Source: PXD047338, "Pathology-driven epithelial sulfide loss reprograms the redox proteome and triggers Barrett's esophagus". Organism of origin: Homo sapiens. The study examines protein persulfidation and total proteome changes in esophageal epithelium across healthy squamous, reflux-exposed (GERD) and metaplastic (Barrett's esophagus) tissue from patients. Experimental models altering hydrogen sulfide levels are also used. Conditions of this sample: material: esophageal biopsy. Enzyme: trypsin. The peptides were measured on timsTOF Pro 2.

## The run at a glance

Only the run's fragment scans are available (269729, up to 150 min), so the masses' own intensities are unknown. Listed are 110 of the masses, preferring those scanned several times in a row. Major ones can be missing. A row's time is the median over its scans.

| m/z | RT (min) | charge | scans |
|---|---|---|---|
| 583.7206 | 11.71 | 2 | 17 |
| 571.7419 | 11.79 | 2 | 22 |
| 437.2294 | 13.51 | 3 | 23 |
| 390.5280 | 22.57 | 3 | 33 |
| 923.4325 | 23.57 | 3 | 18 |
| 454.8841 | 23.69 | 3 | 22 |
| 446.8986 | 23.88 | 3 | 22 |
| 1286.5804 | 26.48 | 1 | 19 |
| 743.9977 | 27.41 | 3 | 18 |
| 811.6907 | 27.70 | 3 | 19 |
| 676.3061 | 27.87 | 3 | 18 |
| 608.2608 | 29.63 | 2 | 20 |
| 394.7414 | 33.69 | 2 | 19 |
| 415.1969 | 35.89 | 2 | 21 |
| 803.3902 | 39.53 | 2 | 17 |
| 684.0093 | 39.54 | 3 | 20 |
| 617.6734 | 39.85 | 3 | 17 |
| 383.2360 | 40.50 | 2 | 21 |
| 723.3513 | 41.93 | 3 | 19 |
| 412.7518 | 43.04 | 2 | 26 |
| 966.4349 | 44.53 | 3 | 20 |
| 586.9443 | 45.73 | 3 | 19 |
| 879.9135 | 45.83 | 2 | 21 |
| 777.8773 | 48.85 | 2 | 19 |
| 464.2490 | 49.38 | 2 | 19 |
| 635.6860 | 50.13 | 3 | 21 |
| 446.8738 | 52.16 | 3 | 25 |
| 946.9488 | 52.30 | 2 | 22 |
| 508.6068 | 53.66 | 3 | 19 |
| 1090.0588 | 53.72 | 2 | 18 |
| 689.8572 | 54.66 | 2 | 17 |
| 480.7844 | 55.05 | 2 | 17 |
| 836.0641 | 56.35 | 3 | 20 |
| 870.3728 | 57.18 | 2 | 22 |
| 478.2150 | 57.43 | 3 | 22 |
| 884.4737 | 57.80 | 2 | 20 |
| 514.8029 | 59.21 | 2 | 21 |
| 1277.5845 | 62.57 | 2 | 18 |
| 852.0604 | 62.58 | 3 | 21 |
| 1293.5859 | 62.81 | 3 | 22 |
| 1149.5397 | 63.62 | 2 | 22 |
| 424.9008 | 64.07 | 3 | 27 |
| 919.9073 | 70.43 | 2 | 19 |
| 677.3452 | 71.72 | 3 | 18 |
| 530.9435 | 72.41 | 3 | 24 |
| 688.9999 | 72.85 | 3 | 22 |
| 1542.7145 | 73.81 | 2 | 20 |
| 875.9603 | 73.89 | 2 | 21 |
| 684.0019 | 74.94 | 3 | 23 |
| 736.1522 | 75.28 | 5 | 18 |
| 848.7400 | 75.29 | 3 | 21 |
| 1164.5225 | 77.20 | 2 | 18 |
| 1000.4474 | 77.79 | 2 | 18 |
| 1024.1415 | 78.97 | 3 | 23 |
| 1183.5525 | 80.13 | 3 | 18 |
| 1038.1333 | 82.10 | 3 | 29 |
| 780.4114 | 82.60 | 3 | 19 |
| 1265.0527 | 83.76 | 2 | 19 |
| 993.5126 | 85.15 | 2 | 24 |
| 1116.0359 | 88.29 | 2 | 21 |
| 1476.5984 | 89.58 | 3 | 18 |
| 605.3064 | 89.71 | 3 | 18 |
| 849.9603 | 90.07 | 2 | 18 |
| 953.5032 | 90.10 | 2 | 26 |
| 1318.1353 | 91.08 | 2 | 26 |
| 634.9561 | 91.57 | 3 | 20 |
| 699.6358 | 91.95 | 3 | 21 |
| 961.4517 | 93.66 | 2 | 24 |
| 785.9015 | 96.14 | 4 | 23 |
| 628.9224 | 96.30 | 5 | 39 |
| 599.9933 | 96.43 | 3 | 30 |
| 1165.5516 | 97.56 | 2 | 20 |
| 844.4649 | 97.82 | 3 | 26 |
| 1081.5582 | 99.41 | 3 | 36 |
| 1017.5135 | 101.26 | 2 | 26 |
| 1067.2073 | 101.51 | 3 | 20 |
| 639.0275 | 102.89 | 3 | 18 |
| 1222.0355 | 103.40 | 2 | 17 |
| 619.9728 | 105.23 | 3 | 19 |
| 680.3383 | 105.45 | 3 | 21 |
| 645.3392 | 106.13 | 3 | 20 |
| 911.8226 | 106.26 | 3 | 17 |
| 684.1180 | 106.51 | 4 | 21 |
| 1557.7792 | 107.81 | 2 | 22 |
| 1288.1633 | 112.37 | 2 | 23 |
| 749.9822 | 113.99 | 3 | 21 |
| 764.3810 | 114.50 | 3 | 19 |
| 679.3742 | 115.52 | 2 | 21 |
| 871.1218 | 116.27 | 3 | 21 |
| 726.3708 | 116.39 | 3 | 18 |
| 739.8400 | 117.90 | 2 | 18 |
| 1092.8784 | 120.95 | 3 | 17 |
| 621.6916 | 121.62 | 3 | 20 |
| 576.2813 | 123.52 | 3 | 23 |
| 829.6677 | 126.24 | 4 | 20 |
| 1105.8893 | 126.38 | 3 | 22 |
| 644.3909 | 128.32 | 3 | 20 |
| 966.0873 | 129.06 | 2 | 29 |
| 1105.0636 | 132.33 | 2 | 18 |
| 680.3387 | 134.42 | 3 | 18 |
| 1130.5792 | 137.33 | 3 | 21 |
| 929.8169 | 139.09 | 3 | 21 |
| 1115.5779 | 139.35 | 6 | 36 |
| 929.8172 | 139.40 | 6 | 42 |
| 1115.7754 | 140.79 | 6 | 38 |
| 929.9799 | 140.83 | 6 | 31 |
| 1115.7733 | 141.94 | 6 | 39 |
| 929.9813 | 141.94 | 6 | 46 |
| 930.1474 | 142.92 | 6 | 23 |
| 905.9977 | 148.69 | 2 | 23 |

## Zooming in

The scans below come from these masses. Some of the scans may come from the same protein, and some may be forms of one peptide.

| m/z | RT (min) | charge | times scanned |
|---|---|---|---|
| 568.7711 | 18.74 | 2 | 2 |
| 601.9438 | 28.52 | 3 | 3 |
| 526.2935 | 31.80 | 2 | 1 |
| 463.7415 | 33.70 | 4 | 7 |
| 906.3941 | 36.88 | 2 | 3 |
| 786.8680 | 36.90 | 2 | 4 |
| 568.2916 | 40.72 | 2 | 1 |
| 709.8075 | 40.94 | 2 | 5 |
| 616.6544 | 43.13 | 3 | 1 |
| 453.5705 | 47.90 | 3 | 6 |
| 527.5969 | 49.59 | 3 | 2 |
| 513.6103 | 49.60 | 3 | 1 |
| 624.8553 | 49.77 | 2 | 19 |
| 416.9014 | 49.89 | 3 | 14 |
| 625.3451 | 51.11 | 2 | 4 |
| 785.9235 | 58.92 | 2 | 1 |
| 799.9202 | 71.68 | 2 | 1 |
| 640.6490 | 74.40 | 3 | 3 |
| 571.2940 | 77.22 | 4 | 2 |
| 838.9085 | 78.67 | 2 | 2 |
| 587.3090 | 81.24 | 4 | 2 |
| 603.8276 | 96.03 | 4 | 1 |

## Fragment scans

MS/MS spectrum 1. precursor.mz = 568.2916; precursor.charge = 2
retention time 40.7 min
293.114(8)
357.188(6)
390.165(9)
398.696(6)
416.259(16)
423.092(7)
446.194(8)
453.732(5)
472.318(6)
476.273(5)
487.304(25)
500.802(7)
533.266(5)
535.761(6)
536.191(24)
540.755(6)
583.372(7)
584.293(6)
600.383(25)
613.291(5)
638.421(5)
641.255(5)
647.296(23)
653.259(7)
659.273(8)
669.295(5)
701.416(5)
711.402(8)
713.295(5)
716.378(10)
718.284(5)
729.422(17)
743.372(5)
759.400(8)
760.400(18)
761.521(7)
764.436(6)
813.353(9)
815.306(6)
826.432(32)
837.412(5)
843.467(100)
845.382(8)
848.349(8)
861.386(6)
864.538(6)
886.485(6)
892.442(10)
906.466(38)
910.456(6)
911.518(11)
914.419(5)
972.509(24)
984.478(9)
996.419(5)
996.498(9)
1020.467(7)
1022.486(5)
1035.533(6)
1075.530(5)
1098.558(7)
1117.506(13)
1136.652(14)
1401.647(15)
Assigned peaks:
ion	m/z
y(3) +LRQ	416.259
y(4) +A	487.304
y(5) +L	600.383
y(6) +E	729.422
y(7) +N	843.467
y(8) +E	972.509
b(2) +YE	293.114
b(4) +NE	536.191
y(6)-H2O	711.402
y(7)-NH3	826.432
Call: YENELALRQ
Assignment confidence: 99%
From: Keratin, type I cytoskeletal 13 (KRT13, P13646) (or a close relative), a common contaminant

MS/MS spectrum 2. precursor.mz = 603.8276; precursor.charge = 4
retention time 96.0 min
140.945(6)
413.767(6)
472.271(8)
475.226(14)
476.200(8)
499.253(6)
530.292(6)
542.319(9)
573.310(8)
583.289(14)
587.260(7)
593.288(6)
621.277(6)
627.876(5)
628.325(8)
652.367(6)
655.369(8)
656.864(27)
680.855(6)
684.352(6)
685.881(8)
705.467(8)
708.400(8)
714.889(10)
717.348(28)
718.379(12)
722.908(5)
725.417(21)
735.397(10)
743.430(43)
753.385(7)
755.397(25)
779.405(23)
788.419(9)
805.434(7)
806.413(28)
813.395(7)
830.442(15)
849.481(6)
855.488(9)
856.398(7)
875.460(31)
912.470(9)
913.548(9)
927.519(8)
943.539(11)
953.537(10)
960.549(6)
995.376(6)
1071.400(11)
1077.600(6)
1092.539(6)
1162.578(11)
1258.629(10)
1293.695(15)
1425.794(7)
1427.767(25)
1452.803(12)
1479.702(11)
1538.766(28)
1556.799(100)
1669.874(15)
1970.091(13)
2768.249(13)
Assigned peaks:
ion	m/z
y(4)	475.226
y(6) +EI	717.348
y(7) +L	830.442
y(8) +I	943.539
y(8)^2+	472.271
y(11)^2+ +NRV	656.864
y(12) +N(deam)	1427.767
y(13) +E	1556.799
y(14) +I	1669.874
b(7)	743.430
b(12)^2+	685.881
b(13)^2+ +V	735.397
y(7)-NH3	813.395
y(13)-H2O	1538.766
y(16)-H2O^2+	912.470
b(7)-H2O	725.417
b(17)-H2O^2+	960.549
Call: DKILTATIEN(deam)NRVILEIDNAR
Assignment confidence: 70%
Not ruled out: DKILTATIENNR(cit)VILEIDNAR - 10%; DKILTATIENN(deam)RVILEIDNAR - 5%; another sequence or form - 15%
The fragments leave the site open.
From: Keratin, type I cytoskeletal 13 (KRT13, P13646) (or a close relative), a common contaminant

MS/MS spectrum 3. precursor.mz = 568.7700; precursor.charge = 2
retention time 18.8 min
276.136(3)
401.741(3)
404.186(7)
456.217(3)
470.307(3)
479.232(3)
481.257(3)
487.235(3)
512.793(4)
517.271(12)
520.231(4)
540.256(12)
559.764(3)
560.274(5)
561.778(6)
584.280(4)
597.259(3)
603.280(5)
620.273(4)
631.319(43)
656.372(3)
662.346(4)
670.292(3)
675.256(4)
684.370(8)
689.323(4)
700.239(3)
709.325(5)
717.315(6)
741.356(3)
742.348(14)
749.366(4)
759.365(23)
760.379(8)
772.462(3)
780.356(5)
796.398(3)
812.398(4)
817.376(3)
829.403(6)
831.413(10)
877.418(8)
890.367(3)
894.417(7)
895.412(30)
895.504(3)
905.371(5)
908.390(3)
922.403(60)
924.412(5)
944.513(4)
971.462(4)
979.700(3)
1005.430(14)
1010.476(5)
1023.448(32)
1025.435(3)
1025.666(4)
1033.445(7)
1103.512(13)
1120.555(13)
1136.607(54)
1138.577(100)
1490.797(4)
Assigned peaks:
ion	m/z
y(3) +NDR	404.186
y(4) +L	517.271
y(5) +N	631.319
y(6) +Q	759.365
y(7) +M(diox)	922.403
y(8) +T	1023.448
b(5)	620.273
y(6)-H2O	741.356
y(6)-NH3	742.348
y(7)-NH3	905.371
y(8)-H2O	1005.430
precursor-H2O^2+	559.764
Call: ITM(diox)QNLNDR
Assignment confidence: 45%
Not ruled out: LTM(diox)QNLNDR - 45%
Mass alone cannot separate the I and L versions.
From: Keratin, type I cytoskeletal 13 (KRT13, P13646) (or a close relative), a common contaminant

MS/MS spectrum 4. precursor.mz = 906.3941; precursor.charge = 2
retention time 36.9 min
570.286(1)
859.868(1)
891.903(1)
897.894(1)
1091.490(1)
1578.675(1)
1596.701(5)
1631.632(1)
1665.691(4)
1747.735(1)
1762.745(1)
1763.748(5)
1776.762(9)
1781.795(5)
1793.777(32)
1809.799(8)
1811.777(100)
Assigned peaks:
ion	m/z
y(4)	570.286
y(13)	1596.701
b(14)	1665.691
y(13)-H2O	1578.675
precursor-NH3^2+	897.894
precursor	1811.777
Call: QSPASPERDYSPYYK with an aluminium ion in place of three protons (+23.958 Da) (unlocalised)
Assignment confidence: 40%
Not ruled out: another sequence or form - 60%
From: Keratin, type I cytoskeletal 13 (KRT13, P13646) (or a close relative), a common contaminant, if the peptide is right

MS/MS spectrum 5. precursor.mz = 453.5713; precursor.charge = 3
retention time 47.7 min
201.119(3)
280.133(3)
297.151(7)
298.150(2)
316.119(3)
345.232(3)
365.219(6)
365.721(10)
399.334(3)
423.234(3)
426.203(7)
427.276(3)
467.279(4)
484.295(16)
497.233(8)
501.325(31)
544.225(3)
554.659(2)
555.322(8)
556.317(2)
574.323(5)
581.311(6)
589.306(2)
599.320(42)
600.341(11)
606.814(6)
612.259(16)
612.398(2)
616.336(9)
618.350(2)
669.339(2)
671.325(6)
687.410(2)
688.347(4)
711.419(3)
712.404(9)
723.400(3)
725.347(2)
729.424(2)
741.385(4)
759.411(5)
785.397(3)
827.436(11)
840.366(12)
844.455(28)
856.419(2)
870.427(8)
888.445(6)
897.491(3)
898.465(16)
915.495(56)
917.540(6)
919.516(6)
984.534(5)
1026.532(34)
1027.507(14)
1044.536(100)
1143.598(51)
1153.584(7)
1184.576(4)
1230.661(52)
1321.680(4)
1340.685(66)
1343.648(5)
Assigned peaks:
ion	m/z
y(4)	501.325
y(5) +N(deam)	616.336
y(6) +I	729.424
y(6)^2+	365.219
y(7) +D	844.455
y(8) +A	915.495
y(9) +E	1044.536
y(10) +V	1143.598
y(11) +S	1230.661
b(11)	1184.576
y(3)-NH3	427.276
y(4)-NH3	484.295
y(5)-NH3	599.320
y(6)-NH3	712.404
y(7)-NH3	827.436
y(8)-H2O	897.491
y(8)-NH3	898.465
y(9)-H2O	1026.532
y(9)-NH3	1027.507
y(11)-H2O^2+	606.814
b(3)-H2O	297.151
b(4)-H2O	426.203
b(5)-H2O	497.233
b(6)-H2O	612.259
b(7)-H2O	725.347
b(8)-H2O	840.366
Call: QSVEADIN(deam)GLRR
Assignment confidence: 90%
From: Keratin, type I cytoskeletal 13 (KRT13, P13646) (or a close relative), a common contaminant

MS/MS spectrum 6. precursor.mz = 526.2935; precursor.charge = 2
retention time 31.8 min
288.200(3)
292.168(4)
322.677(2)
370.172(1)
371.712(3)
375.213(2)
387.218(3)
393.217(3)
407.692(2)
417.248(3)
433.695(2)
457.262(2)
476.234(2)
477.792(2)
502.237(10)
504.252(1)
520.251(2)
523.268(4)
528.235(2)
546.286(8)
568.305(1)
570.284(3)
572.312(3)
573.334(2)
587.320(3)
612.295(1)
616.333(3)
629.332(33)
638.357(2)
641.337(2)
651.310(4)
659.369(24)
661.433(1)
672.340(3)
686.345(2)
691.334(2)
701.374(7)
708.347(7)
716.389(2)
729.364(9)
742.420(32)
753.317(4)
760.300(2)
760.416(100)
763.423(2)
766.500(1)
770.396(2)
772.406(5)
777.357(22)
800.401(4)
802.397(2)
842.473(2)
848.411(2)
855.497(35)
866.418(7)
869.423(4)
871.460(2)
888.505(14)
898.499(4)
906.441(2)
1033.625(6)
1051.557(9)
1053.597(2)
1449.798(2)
Assigned peaks:
ion	m/z
y(2) +LR	288.200
y(3) +E	417.248
y(4) +E	546.286
y(5) +I	659.369
y(6) +T	760.416
y(7) +K	888.505
b(2) +YK	292.168
b(3) +T	393.217
y(6)-H2O	742.420
y(6)-H2O^2+	371.712
Call: YKTIEELR
Assignment confidence: 99%
From: Keratin, type I cytoskeletal 13 (KRT13, P13646) (or a close relative), a common contaminant

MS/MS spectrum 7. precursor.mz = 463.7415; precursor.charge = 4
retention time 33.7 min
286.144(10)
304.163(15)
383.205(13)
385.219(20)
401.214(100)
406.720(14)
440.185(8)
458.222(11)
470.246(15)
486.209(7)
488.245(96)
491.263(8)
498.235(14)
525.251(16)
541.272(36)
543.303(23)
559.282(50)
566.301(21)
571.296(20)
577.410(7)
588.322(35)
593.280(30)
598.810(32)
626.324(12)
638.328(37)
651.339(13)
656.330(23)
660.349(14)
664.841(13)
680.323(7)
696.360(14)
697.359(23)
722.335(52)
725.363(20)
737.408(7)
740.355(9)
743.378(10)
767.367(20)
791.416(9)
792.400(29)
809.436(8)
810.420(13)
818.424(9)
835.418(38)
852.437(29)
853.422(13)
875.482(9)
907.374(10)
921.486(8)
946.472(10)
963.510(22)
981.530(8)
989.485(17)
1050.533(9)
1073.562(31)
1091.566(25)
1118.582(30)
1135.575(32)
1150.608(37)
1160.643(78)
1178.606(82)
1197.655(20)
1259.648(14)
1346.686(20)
Assigned peaks:
ion	m/z
y(2) +ER	304.163
y(3) +P	401.214
y(4) +S	488.245
y(5) +A	559.282
y(6) +P	656.330
y(7) +S	743.378
b(3) +IRD	385.219
b(5) +W(diox)H	740.355
b(6) +L	853.422
b(7) +K	981.530
b(7)^2+	491.263
b(9)^2+ +QS	598.810
y(3)-H2O	383.205
y(5)-H2O	541.272
y(6)-H2O	638.328
y(7)-H2O	725.363
b(5)-H2O	722.335
b(6)-H2O	835.418
b(7)-H2O	963.510
b(8)-H2O	1091.566
b(9)-H2O	1178.606
b(11)-H2O	1346.686
Call: IRDW(diox)HLKQSPASPER
Assignment confidence: 70%
Not ruled out: another sequence or form - 30%
From: Keratin, type I cytoskeletal 13 (KRT13, P13646) (or a close relative), a common contaminant, if the peptide is right

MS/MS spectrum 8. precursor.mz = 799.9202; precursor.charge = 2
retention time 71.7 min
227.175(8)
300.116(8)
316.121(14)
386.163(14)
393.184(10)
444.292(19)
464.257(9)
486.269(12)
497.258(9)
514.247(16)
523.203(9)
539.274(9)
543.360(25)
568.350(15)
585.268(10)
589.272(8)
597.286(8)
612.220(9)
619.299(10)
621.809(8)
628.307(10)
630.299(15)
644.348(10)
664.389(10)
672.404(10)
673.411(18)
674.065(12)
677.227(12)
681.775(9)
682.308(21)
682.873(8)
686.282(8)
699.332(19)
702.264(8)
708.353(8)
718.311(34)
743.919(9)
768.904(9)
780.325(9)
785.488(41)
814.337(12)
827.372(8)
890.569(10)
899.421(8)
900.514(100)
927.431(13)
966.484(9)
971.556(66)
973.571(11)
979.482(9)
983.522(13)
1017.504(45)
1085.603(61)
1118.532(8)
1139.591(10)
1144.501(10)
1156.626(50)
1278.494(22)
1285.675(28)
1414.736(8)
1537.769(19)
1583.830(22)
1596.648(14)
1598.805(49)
Assigned peaks:
ion	m/z
y(3) +K(fo)IR	444.292
y(4) +V	543.360
y(5) +E	672.404
y(6) +L	785.488
y(7) +D	900.514
y(8) +A	971.556
y(9) +N	1085.603
y(10) +A	1156.626
y(11) +E	1285.675
y(12) +E	1414.736
b(5)	514.247
b(7) +NA	699.332
b(9) +DL	927.431
y(10)-NH3	1139.591
b(7)-NH3	682.308
Call: ALEEANADLEVK(fo)IR
Assignment confidence: 90%
From: Keratin, type I cytoskeletal 13 (KRT13, P13646) (or a close relative), a common contaminant

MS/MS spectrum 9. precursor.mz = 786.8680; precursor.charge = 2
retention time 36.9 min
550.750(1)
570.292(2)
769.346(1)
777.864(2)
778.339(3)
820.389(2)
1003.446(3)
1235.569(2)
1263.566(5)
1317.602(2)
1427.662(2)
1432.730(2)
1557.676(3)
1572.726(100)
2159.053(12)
Assigned peaks:
ion	m/z
y(4)	570.292
y(6) +YS	820.389
y(10)	1317.602
b(9)	1003.446
b(10)^2+ +P	550.750
b(11) +Y	1263.566
a(11)	1235.569
precursor-H2O^2+	777.864
precursor	1572.726
Call: PASPERDYSPYYK
Assignment confidence: 90%
From: Keratin, type I cytoskeletal 13 (KRT13, P13646) (or a close relative), a common contaminant

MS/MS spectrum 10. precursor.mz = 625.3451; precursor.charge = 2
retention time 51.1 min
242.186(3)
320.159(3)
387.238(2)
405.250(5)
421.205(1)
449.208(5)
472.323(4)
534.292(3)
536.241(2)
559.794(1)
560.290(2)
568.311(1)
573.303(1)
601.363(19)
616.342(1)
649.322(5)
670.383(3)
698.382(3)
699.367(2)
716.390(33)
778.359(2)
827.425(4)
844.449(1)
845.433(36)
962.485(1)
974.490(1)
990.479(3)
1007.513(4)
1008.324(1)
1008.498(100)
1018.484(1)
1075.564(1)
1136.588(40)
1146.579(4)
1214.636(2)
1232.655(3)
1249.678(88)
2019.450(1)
Assigned peaks:
ion	m/z
y(4)	472.323
y(5) +E	601.363
y(6) +N(deam)	716.390
y(7) +E	845.433
y(8) +Y	1008.498
y(9) +K	1136.588
b(2) +LK	242.186
b(3) +Y	405.250
b(4) +E	534.292
b(5) +N(deam)	649.322
b(6) +E	778.359
b(8) +LA	962.485
b(9) +L	1075.564
y(6)-H2O	698.382
y(6)-NH3	699.367
y(7)-H2O	827.425
y(8)-H2O	990.479
y(9)-H2O^2+	559.794
y(9)-NH3^2+	560.290
b(3)-H2O	387.238
precursor-H2O^2+	616.342
precursor	1249.678
internal KYE	421.205
Call: LKYEN(deam)ELALR
Assignment confidence: 99%
From: Keratin, type I cytoskeletal 13 (KRT13, P13646) (or a close relative), a common contaminant

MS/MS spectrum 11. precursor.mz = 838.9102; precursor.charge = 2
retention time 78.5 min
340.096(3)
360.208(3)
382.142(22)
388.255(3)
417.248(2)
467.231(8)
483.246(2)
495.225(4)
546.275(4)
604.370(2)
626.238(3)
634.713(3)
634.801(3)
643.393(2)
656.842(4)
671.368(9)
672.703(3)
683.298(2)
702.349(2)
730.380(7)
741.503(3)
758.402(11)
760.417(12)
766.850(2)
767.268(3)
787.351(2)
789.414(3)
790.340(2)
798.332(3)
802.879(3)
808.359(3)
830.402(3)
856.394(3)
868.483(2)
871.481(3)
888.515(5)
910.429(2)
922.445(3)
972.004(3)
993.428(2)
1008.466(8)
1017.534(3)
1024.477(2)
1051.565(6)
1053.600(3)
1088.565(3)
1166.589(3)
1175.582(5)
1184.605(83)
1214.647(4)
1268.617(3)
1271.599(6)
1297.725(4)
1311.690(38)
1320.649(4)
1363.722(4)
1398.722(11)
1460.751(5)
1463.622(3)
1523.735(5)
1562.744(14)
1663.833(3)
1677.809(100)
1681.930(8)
Against scan 6, this peptide measures about 625.23 Da heavier. Shared peaks include that scan's y(3), y(6) and y(7).
Assigned peaks:
ion	m/z
y(3) +ELR	417.248
y(6) +TIE	760.417
y(7) +K	888.515
y(8) +Y	1051.565
y(9) +Y	1214.647
y(10) +P	1311.690
y(11) +S	1398.722
b(5)	626.238
y(7)-NH3	871.481
precursor-NH3^2+	830.402
Call: DYSPYYKTIEELR
Assignment confidence: 99%
From: Keratin, type I cytoskeletal 13 (KRT13, P13646) (or a close relative), a common contaminant

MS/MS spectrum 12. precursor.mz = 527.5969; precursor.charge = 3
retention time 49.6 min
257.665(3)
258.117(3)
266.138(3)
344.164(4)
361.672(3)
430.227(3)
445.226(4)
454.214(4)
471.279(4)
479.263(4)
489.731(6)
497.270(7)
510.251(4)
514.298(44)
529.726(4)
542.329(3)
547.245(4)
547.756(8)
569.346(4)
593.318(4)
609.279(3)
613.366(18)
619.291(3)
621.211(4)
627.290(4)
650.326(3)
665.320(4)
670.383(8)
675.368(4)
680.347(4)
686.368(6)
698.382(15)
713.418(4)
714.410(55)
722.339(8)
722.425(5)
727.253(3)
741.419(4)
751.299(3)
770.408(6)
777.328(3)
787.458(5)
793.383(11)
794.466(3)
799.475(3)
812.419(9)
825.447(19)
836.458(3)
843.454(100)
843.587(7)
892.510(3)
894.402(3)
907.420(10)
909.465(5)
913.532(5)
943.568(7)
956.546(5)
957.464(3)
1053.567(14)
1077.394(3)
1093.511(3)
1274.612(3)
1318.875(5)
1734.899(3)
Assigned peaks:
ion	m/z
y(8)^2+	430.227
b(5)	569.346
b(6) +E(al)	722.339
b(6)^2+	361.672
b(7) +A	793.383
b(8) +N	907.420
b(8)^2+	454.214
b(9)^2+ +A	489.731
b(10)^2+ +D	547.245
y(4)-NH3	471.279
y(7)-H2O	770.408
Call: VRALEEANADLEVK plus an aluminium ion in place of three protons (+23.958 Da), site not determined
Assignment confidence: 40%
Not ruled out: another sequence or form - 60%
From: Keratin, type I cytoskeletal 13 (KRT13, P13646) (or a close relative), a common contaminant, if the peptide is right

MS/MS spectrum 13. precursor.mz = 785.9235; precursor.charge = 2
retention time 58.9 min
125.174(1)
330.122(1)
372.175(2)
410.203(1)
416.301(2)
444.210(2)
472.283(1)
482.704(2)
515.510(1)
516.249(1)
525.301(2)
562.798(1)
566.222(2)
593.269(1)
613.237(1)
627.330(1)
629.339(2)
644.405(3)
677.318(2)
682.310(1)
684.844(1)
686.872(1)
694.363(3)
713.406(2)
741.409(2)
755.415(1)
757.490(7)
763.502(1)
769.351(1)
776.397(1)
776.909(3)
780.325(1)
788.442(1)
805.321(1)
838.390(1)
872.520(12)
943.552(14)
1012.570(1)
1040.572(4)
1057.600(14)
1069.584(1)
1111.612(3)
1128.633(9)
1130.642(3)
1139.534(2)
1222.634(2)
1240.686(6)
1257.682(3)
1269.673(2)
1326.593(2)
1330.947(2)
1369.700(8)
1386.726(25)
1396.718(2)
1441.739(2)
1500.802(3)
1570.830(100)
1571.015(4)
Compared with scan 8, this peptide measures about 27.99 Da lighter. Shifted by that mass: that scan's y(3) to 416.301, y(5) to 644.405, y(6) to 757.490, y(7) to 872.520, y(8) to 943.552.
Assigned peaks:
ion	m/z
y(3) +KIR	416.301
y(5) +EV	644.405
y(6) +L	757.490
y(7) +D	872.520
y(8) +A	943.552
y(8)^2+	472.283
y(9) +N	1057.600
y(10) +A	1128.633
y(11) +E	1257.682
y(11)^2+	629.339
y(12) +E	1386.726
b(13)	1396.718
y(9)-NH3	1040.572
y(10)-NH3	1111.612
y(12)-NH3	1369.700
y(13)-H2O^2+	741.409
b(7)-NH3	682.310
precursor-H2O^2+	776.909
internal LEE	372.175
Call: ALEEANADLEVKIR
Assignment confidence: 99%
From: Keratin, type I cytoskeletal 13 (KRT13, P13646) (or a close relative), a common contaminant

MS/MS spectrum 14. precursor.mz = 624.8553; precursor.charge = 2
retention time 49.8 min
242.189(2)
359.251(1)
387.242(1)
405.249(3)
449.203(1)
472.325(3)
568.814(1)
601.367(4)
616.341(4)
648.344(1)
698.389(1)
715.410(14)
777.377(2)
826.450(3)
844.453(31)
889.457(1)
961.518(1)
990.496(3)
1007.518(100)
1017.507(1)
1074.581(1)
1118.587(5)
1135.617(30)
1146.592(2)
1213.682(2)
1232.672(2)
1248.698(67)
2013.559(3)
Relative to scan 10, this peptide measures about 0.98 Da lighter. The peaks in common include scan 10's b(2), b(3), y(4) and y(5). Shifted by that mass: that scan's b(5) to 648.344, b(6) to 777.377, b(9) to 1074.581, y(6) to 715.410, y(7) to 844.453.
Assigned peaks:
ion	m/z
y(4)	472.325
y(5) +E	601.367
y(6) +N	715.410
y(7) +E	844.453
y(8) +Y	1007.518
y(9) +K	1135.617
b(2) +LK	242.189
b(3) +Y	405.249
b(5) +EN	648.344
b(6) +E	777.377
b(9) +LAL	1074.581
y(6)-NH3	698.389
y(7)-H2O	826.450
y(8)-NH3	990.496
y(9)-NH3	1118.587
b(3)-H2O	387.242
precursor-NH3^2+	616.341
precursor	1248.698
Call: LKYENELALR
Assignment confidence: 99%
From: Keratin, type I cytoskeletal 13 (KRT13, P13646) (or a close relative), a common contaminant

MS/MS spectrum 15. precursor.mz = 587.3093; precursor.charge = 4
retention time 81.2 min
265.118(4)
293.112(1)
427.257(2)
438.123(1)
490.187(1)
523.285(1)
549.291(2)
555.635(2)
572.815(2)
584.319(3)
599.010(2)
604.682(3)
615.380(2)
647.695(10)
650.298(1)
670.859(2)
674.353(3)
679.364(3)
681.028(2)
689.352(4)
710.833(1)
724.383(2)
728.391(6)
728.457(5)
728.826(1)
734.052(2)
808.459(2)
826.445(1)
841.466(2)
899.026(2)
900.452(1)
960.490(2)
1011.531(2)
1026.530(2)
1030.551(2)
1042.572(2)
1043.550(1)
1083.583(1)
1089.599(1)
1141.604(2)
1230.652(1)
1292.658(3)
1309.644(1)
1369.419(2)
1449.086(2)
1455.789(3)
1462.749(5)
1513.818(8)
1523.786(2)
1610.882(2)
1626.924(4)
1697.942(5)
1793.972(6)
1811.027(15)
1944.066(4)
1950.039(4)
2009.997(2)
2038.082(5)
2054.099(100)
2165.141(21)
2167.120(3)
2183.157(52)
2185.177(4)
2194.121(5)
Compared with scan 1, this peptide measures about 1210.64 Da heavier. The peaks in common include that scan's b(2). Moved by the same mass: scan 1's y(3) to 1626.924 (y(14) here), y(4) to 1697.942 (y(15) here), y(5) to 1811.027 (y(16) here), y(7) to 2054.099 (y(18) here), y(8) to 2183.157 (y(19) here).
Assigned peaks:
ion	m/z
y(5)	615.380
y(6) +I	728.457
y(9) +EAD	1043.550
y(12)^2+ +QSV	679.364
y(13) +R	1513.818
y(14) +L	1626.924
y(15) +A	1697.942
y(16) +L	1811.027
y(18) +NE	2054.099
y(19) +E	2183.157
y(19)^3+	728.391
b(2) +YE	293.112
y(7)-NH3	826.445
y(9)-NH3	1026.530
y(12)-NH3^2+	670.859
y(16)-NH3	1793.972
y(19)-H2O	2165.141
y(19)-NH3^2+	1083.583
a(2)	265.118
internal ELAL	427.257
Call: YENELALRQSVEADINGLRR
Assignment confidence: 99%
From: Keratin, type I cytoskeletal 13 (KRT13, P13646) (or a close relative), a common contaminant

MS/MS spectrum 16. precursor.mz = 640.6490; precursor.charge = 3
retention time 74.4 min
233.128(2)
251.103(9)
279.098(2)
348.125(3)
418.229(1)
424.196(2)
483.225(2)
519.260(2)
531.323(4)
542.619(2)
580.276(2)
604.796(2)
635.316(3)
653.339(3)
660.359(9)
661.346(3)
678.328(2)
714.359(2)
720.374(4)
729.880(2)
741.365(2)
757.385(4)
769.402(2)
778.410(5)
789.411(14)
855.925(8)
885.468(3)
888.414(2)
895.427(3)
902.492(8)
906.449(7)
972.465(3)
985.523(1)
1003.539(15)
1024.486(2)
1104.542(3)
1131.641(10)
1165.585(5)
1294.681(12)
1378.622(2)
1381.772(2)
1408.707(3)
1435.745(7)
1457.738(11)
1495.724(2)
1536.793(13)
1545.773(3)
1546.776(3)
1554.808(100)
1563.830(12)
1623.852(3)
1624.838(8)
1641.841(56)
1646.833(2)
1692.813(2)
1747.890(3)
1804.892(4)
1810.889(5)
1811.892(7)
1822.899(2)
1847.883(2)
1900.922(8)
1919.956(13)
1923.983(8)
Compared with scan 11, the neutral mass is about 243.12 Da heavier. Shifted by that mass: that scan's y(3) to 660.359 (y(5) here), y(6) to 1003.539 (y(8) here), y(7) to 1131.641 (y(9) here), y(8) to 1294.681 (y(10) here), y(9) to 1457.738 (y(11) here).
Assigned peaks:
ion	m/z
y(4)	531.323
y(5) +E	660.359
y(6) +E	789.411
y(7) +I	902.492
y(8) +T	1003.539
y(9) +K	1131.641
y(10) +Y	1294.681
y(11) +Y	1457.738
y(12) +P	1554.808
y(13) +S	1641.841
y(14) +Y	1804.892
b(2) +DY	279.098
y(7)-NH3	885.468
y(8)-H2O	985.523
y(11)-H2O^2+	720.374
y(12)-H2O	1536.793
y(12)-NH3^2+	769.402
y(13)-H2O	1623.852
y(13)-NH3	1624.838
b(3)-H2O	348.125
a(2)	251.103
Call: DYSPYYKTIEELRDK
Assignment confidence: 99%
From: Keratin, type I cytoskeletal 13 (KRT13, P13646) (or a close relative), a common contaminant

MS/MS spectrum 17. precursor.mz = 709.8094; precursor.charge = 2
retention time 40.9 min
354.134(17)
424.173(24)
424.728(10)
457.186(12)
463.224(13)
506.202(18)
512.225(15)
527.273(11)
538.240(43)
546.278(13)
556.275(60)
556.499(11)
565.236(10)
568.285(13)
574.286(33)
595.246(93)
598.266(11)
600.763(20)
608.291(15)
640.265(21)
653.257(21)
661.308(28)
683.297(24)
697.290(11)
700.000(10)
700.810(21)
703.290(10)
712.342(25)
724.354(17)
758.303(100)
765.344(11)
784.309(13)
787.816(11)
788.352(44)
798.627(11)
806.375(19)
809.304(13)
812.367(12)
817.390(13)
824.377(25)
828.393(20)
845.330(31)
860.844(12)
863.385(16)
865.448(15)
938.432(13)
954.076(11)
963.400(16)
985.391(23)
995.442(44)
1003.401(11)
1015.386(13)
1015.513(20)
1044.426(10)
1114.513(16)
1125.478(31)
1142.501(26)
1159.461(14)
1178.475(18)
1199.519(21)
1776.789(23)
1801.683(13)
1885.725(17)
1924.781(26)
Assigned peaks:
ion	m/z
y(5)	424.173
y(8) +GGG	595.246
y(9) +Y	758.303
y(10) +S	845.330
y(12) +SA	1003.401
b(6)	574.286
b(7) +S	661.308
b(8) +Y	824.377
b(10) +GG	938.432
b(11) +G	995.442
b(12) +F	1142.501
b(13) +G	1199.519
y(12)-H2O	985.391
y(14)-H2O	1159.461
b(6)-H2O	556.275
b(8)-H2O	806.375
b(9)-H2O	863.385
b(12)-NH3	1125.478
a(12)	1114.513
precursor-H2O^2+	700.810
Call: LQSSSASYGGGFGGGS
Assignment confidence: 99%
From: Keratin, type I cytoskeletal 13 (KRT13, P13646) (or a close relative), a common contaminant

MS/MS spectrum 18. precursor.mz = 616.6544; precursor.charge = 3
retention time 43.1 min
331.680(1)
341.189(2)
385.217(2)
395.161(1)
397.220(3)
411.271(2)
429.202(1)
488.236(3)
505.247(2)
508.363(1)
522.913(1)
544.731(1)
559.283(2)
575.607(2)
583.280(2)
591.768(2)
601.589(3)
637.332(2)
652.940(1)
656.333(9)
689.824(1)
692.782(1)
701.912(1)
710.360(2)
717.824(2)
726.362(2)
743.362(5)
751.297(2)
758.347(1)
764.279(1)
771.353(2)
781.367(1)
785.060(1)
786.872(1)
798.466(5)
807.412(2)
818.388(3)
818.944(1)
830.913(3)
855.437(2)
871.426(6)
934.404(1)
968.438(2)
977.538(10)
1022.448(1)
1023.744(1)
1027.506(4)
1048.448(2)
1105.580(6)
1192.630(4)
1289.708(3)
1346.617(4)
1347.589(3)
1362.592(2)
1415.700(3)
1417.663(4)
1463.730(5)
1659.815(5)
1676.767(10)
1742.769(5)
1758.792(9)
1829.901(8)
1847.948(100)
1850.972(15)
Assigned peaks:
ion	m/z
y(4)	488.236
y(5) +A	559.283
y(6) +P	656.333
y(7) +S	743.362
y(8) +Q	871.426
y(9) +K(fo)	1027.506
y(12) +WHL	1463.730
b(3) +IRD	385.217
b(7)	977.538
b(8) +Q	1105.580
b(9) +S	1192.630
y(9)-H2O^2+	505.247
y(13)-NH3^2+	781.367
precursor	1847.948
Call: IRDWHLK(fo)QSPASPER
Assignment confidence: 40%
Not ruled out: another sequence or form - 60%
From: Keratin, type I cytoskeletal 13 (KRT13, P13646) (or a close relative), a common contaminant, if the peptide is right

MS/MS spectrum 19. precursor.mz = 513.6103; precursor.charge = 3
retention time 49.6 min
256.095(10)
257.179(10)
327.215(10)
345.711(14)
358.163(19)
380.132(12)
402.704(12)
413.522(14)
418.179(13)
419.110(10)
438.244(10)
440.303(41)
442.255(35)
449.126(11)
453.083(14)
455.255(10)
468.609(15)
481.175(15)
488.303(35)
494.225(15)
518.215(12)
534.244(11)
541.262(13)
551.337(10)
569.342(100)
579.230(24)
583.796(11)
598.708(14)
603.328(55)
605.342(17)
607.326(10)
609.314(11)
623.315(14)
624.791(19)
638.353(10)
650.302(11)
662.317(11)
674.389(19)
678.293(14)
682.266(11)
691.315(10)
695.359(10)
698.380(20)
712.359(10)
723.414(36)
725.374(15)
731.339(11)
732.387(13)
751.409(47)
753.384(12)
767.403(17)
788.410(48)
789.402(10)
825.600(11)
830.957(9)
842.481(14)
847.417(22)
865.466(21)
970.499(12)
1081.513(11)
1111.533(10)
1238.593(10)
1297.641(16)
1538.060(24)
Assigned peaks:
ion	m/z
y(4)	488.303
y(5) +D	603.328
y(7) +NA	788.410
y(9) +E(-h2o)A	970.499
b(3) +VRA	327.215
b(4) +L	440.303
b(5) +E	569.342
b(7) +E(-h2o)A	751.409
b(8) +N	865.466
y(10)-H2O	1081.513
y(10)-H2O^2+	541.262
b(5)-H2O	551.337
a(7)	723.414
internal DLE	358.163
Call: VRALEE(-h2o)ANADLEVK
Assignment confidence: 50%
Not ruled out: another sequence or form - 50%
From: Keratin, type I cytoskeletal 13 (KRT13, P13646) (or a close relative), a common contaminant, if the peptide is right

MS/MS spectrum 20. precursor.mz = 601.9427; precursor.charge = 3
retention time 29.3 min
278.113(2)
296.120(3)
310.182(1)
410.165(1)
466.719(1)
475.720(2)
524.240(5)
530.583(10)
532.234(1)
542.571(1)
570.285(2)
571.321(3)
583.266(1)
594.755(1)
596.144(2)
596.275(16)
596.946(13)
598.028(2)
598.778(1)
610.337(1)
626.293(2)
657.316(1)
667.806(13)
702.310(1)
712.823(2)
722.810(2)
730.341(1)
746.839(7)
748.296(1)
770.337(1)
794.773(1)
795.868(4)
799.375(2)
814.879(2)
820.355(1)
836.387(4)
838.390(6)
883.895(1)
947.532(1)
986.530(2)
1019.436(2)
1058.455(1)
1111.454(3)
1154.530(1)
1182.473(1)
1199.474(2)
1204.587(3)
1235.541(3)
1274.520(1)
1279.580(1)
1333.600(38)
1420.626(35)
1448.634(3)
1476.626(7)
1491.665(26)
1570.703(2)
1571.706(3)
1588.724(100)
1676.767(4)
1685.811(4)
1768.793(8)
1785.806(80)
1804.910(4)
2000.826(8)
Assigned peaks:
ion	m/z
y(2) +YK	310.182
y(4) +PY	570.285
y(5) +S	657.316
y(10)	1333.600
y(11) +S	1420.626
y(12) +A	1491.665
y(13) +P	1588.724
y(14)^2+ +S	838.390
y(11)-NH3^2+	702.310
y(13)-H2O	1570.703
y(13)-NH3	1571.706
b(3)-NH3	296.120
b(13)-H2O	1476.626
b(14)-H2O^2+	820.355
precursor-NH3^3+	596.275
Call: QSPASP(ox)ERDYSPYYK
Assignment confidence: 50%
Not ruled out: another sequence or form - 50%
From: Keratin, type I cytoskeletal 13 (KRT13, P13646) (or a close relative), a common contaminant, if the peptide is right

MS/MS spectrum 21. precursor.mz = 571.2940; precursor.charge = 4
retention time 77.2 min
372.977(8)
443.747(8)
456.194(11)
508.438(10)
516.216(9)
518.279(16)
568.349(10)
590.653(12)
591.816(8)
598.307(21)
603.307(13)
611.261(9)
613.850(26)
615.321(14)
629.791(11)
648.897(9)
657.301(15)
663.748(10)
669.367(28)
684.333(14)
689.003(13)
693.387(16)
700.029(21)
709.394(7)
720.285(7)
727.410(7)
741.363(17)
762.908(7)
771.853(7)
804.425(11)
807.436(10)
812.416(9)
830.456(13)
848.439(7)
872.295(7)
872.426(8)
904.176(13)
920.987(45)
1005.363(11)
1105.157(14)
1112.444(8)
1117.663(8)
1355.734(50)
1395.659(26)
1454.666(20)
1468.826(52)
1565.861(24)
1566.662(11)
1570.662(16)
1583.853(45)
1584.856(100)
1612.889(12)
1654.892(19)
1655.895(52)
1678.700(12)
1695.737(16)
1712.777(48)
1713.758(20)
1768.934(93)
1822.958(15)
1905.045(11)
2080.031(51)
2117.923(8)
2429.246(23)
Compared with scan 13, the neutral mass is about 711.31 Da heavier. Moved by the same mass: that scan's y(5) to 1355.734 (y(10) here), y(6) to 1468.826 (y(11) here), y(7) to 1583.853 (y(12) here), y(8) to 1654.892 (y(13) here), y(9) to 1768.934 (y(14) here).
Assigned peaks:
ion	m/z
y(4)	615.321
y(9)^2+	613.850
y(10) +E	1355.734
y(11) +L	1468.826
y(12) +D	1583.853
y(13) +A	1654.892
y(14) +N	1768.934
y(17)^3+ +EEA	700.029
b(14)^3+	518.279
y(4)-NH3	598.307
y(10)-H2O^2+	669.367
y(12)-H2O	1565.861
y(15)-NH3	1822.958
y(17)-H2O	2080.031
b(6)-NH3	611.261
Call: ALEEANADLEVKIRDW(diox)HLK
Assignment confidence: 80%
Not ruled out: another sequence or form - 20%
From: Keratin, type I cytoskeletal 13 (KRT13, P13646) (or a close relative), a common contaminant, if the peptide is right

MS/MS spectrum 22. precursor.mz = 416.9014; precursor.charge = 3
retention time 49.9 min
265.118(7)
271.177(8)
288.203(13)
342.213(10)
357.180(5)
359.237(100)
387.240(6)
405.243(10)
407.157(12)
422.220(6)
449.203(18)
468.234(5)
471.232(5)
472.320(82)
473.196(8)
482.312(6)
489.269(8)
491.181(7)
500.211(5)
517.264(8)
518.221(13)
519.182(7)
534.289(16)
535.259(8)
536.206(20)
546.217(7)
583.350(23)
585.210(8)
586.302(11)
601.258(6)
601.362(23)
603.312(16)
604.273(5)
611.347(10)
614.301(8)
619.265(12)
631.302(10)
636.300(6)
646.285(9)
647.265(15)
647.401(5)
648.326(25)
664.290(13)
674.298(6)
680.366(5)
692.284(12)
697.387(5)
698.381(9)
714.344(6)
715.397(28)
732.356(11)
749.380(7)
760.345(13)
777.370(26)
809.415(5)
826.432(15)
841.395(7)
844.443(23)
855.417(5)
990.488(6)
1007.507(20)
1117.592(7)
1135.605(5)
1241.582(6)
The same neutral mass as scan 14, at another charge and at about the same time. Recurring here: scan 14's b(3), b(6), y(4), y(5), y(6), y(7), y(8) and y(9).
Assigned peaks:
ion	m/z
y(2) +LR	288.203
y(3) +A	359.237
y(4) +L	472.320
y(5) +E	601.362
y(6) +N	715.397
y(7) +E	844.443
y(8) +Y	1007.507
y(9) +K	1135.605
b(3) +LKY	405.243
b(4) +E	534.289
b(5) +N	648.326
b(6) +E	777.370
y(2)-NH3	271.177
y(3)-NH3	342.213
y(5)-H2O	583.350
y(6)-H2O	697.387
y(6)-NH3	698.381
y(7)-H2O	826.432
y(8)-NH3	990.488
y(9)-H2O	1117.592
b(3)-H2O	387.240
b(4)-NH3	517.264
b(5)-NH3	631.302
b(6)-NH3	760.345
a(6)	749.380
Call: LKYENELALR
Assignment confidence: 99%
From: Keratin, type I cytoskeletal 13 (KRT13, P13646) (or a close relative), a common contaminant

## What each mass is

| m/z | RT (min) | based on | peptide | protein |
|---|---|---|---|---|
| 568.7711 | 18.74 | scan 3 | ITM(diox)QNLNDR (I or L uncertain) | KRT13 (or a close relative), a contaminant |
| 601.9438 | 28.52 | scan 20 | QSPASP(ox)ERDYSPYYK (uncertain) | KRT13 (or a close relative), a contaminant, if the peptide is right |
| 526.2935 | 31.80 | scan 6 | YKTIEELR | KRT13 (or a close relative), a contaminant |
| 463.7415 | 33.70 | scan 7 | IRDW(diox)HLKQSPASPER (uncertain) | KRT13 (or a close relative), a contaminant, if the peptide is right |
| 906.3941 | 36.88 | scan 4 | QSPASPERDYSPYYK and an aluminium ion in place of three protons (+23.958 Da), position not fixed by the fragments (only a guess) | KRT13 (or a close relative), a contaminant, if the peptide is right |
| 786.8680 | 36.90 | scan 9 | PASPERDYSPYYK | KRT13 (or a close relative), a contaminant |
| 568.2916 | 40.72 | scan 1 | YENELALRQ | KRT13 (or a close relative), a contaminant |
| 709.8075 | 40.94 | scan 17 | LQSSSASYGGGFGGGS | KRT13 (or a close relative), a contaminant |
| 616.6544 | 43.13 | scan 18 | IRDWHLK(fo)QSPASPER (only a guess) | KRT13 (or a close relative), a contaminant, if the peptide is right |
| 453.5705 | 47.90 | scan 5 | QSVEADIN(deam)GLRR | KRT13 (or a close relative), a contaminant |
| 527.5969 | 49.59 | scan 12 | VRALEEANADLEVK plus an aluminium ion in place of three protons (+23.958 Da), site not determined (only a guess) | KRT13 (or a close relative), a contaminant, if the peptide is right |
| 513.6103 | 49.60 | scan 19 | VRALEE(-h2o)ANADLEVK (uncertain) | KRT13 (or a close relative), a contaminant, if the peptide is right |
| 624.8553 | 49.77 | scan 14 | LKYENELALR | KRT13 (or a close relative), a contaminant |
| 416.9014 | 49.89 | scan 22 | LKYENELALR | KRT13 (or a close relative), a contaminant |
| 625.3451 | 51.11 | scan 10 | LKYEN(deam)ELALR | KRT13 (or a close relative), a contaminant |
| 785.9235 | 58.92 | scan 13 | ALEEANADLEVKIR | KRT13 (or a close relative), a contaminant |
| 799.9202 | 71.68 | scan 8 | ALEEANADLEVK(fo)IR | KRT13 (or a close relative), a contaminant |
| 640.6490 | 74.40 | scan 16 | DYSPYYKTIEELRDK | KRT13 (or a close relative), a contaminant |
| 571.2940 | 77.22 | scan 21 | ALEEANADLEVKIRDW(diox)HLK (uncertain) | KRT13 (or a close relative), a contaminant, if the peptide is right |
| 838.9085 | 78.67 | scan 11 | DYSPYYKTIEELR | KRT13 (or a close relative), a contaminant |
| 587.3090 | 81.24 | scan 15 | YENELALRQSVEADINGLRR | KRT13 (or a close relative), a contaminant |
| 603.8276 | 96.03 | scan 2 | DKILTATIEN(deam)NRVILEIDNAR (site uncertain) | KRT13 (or a close relative), a contaminant |

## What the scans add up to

- Scans 1, 2, 3, 5, 6, 8, 9, 10, 11, 13, 14, 15, 16, 17 and 22: 12 peptides of Keratin, type I cytoskeletal 13 (KRT13, P13646), a common contaminant. These scans cover residues 5-20, 106-114, 124-137, 145-184 and 192-213 of its 458 residues. 5 of the peptides could also come from a close relative. Scans 4, 7, 12, 18, 19, 20 and 21 may belong here too.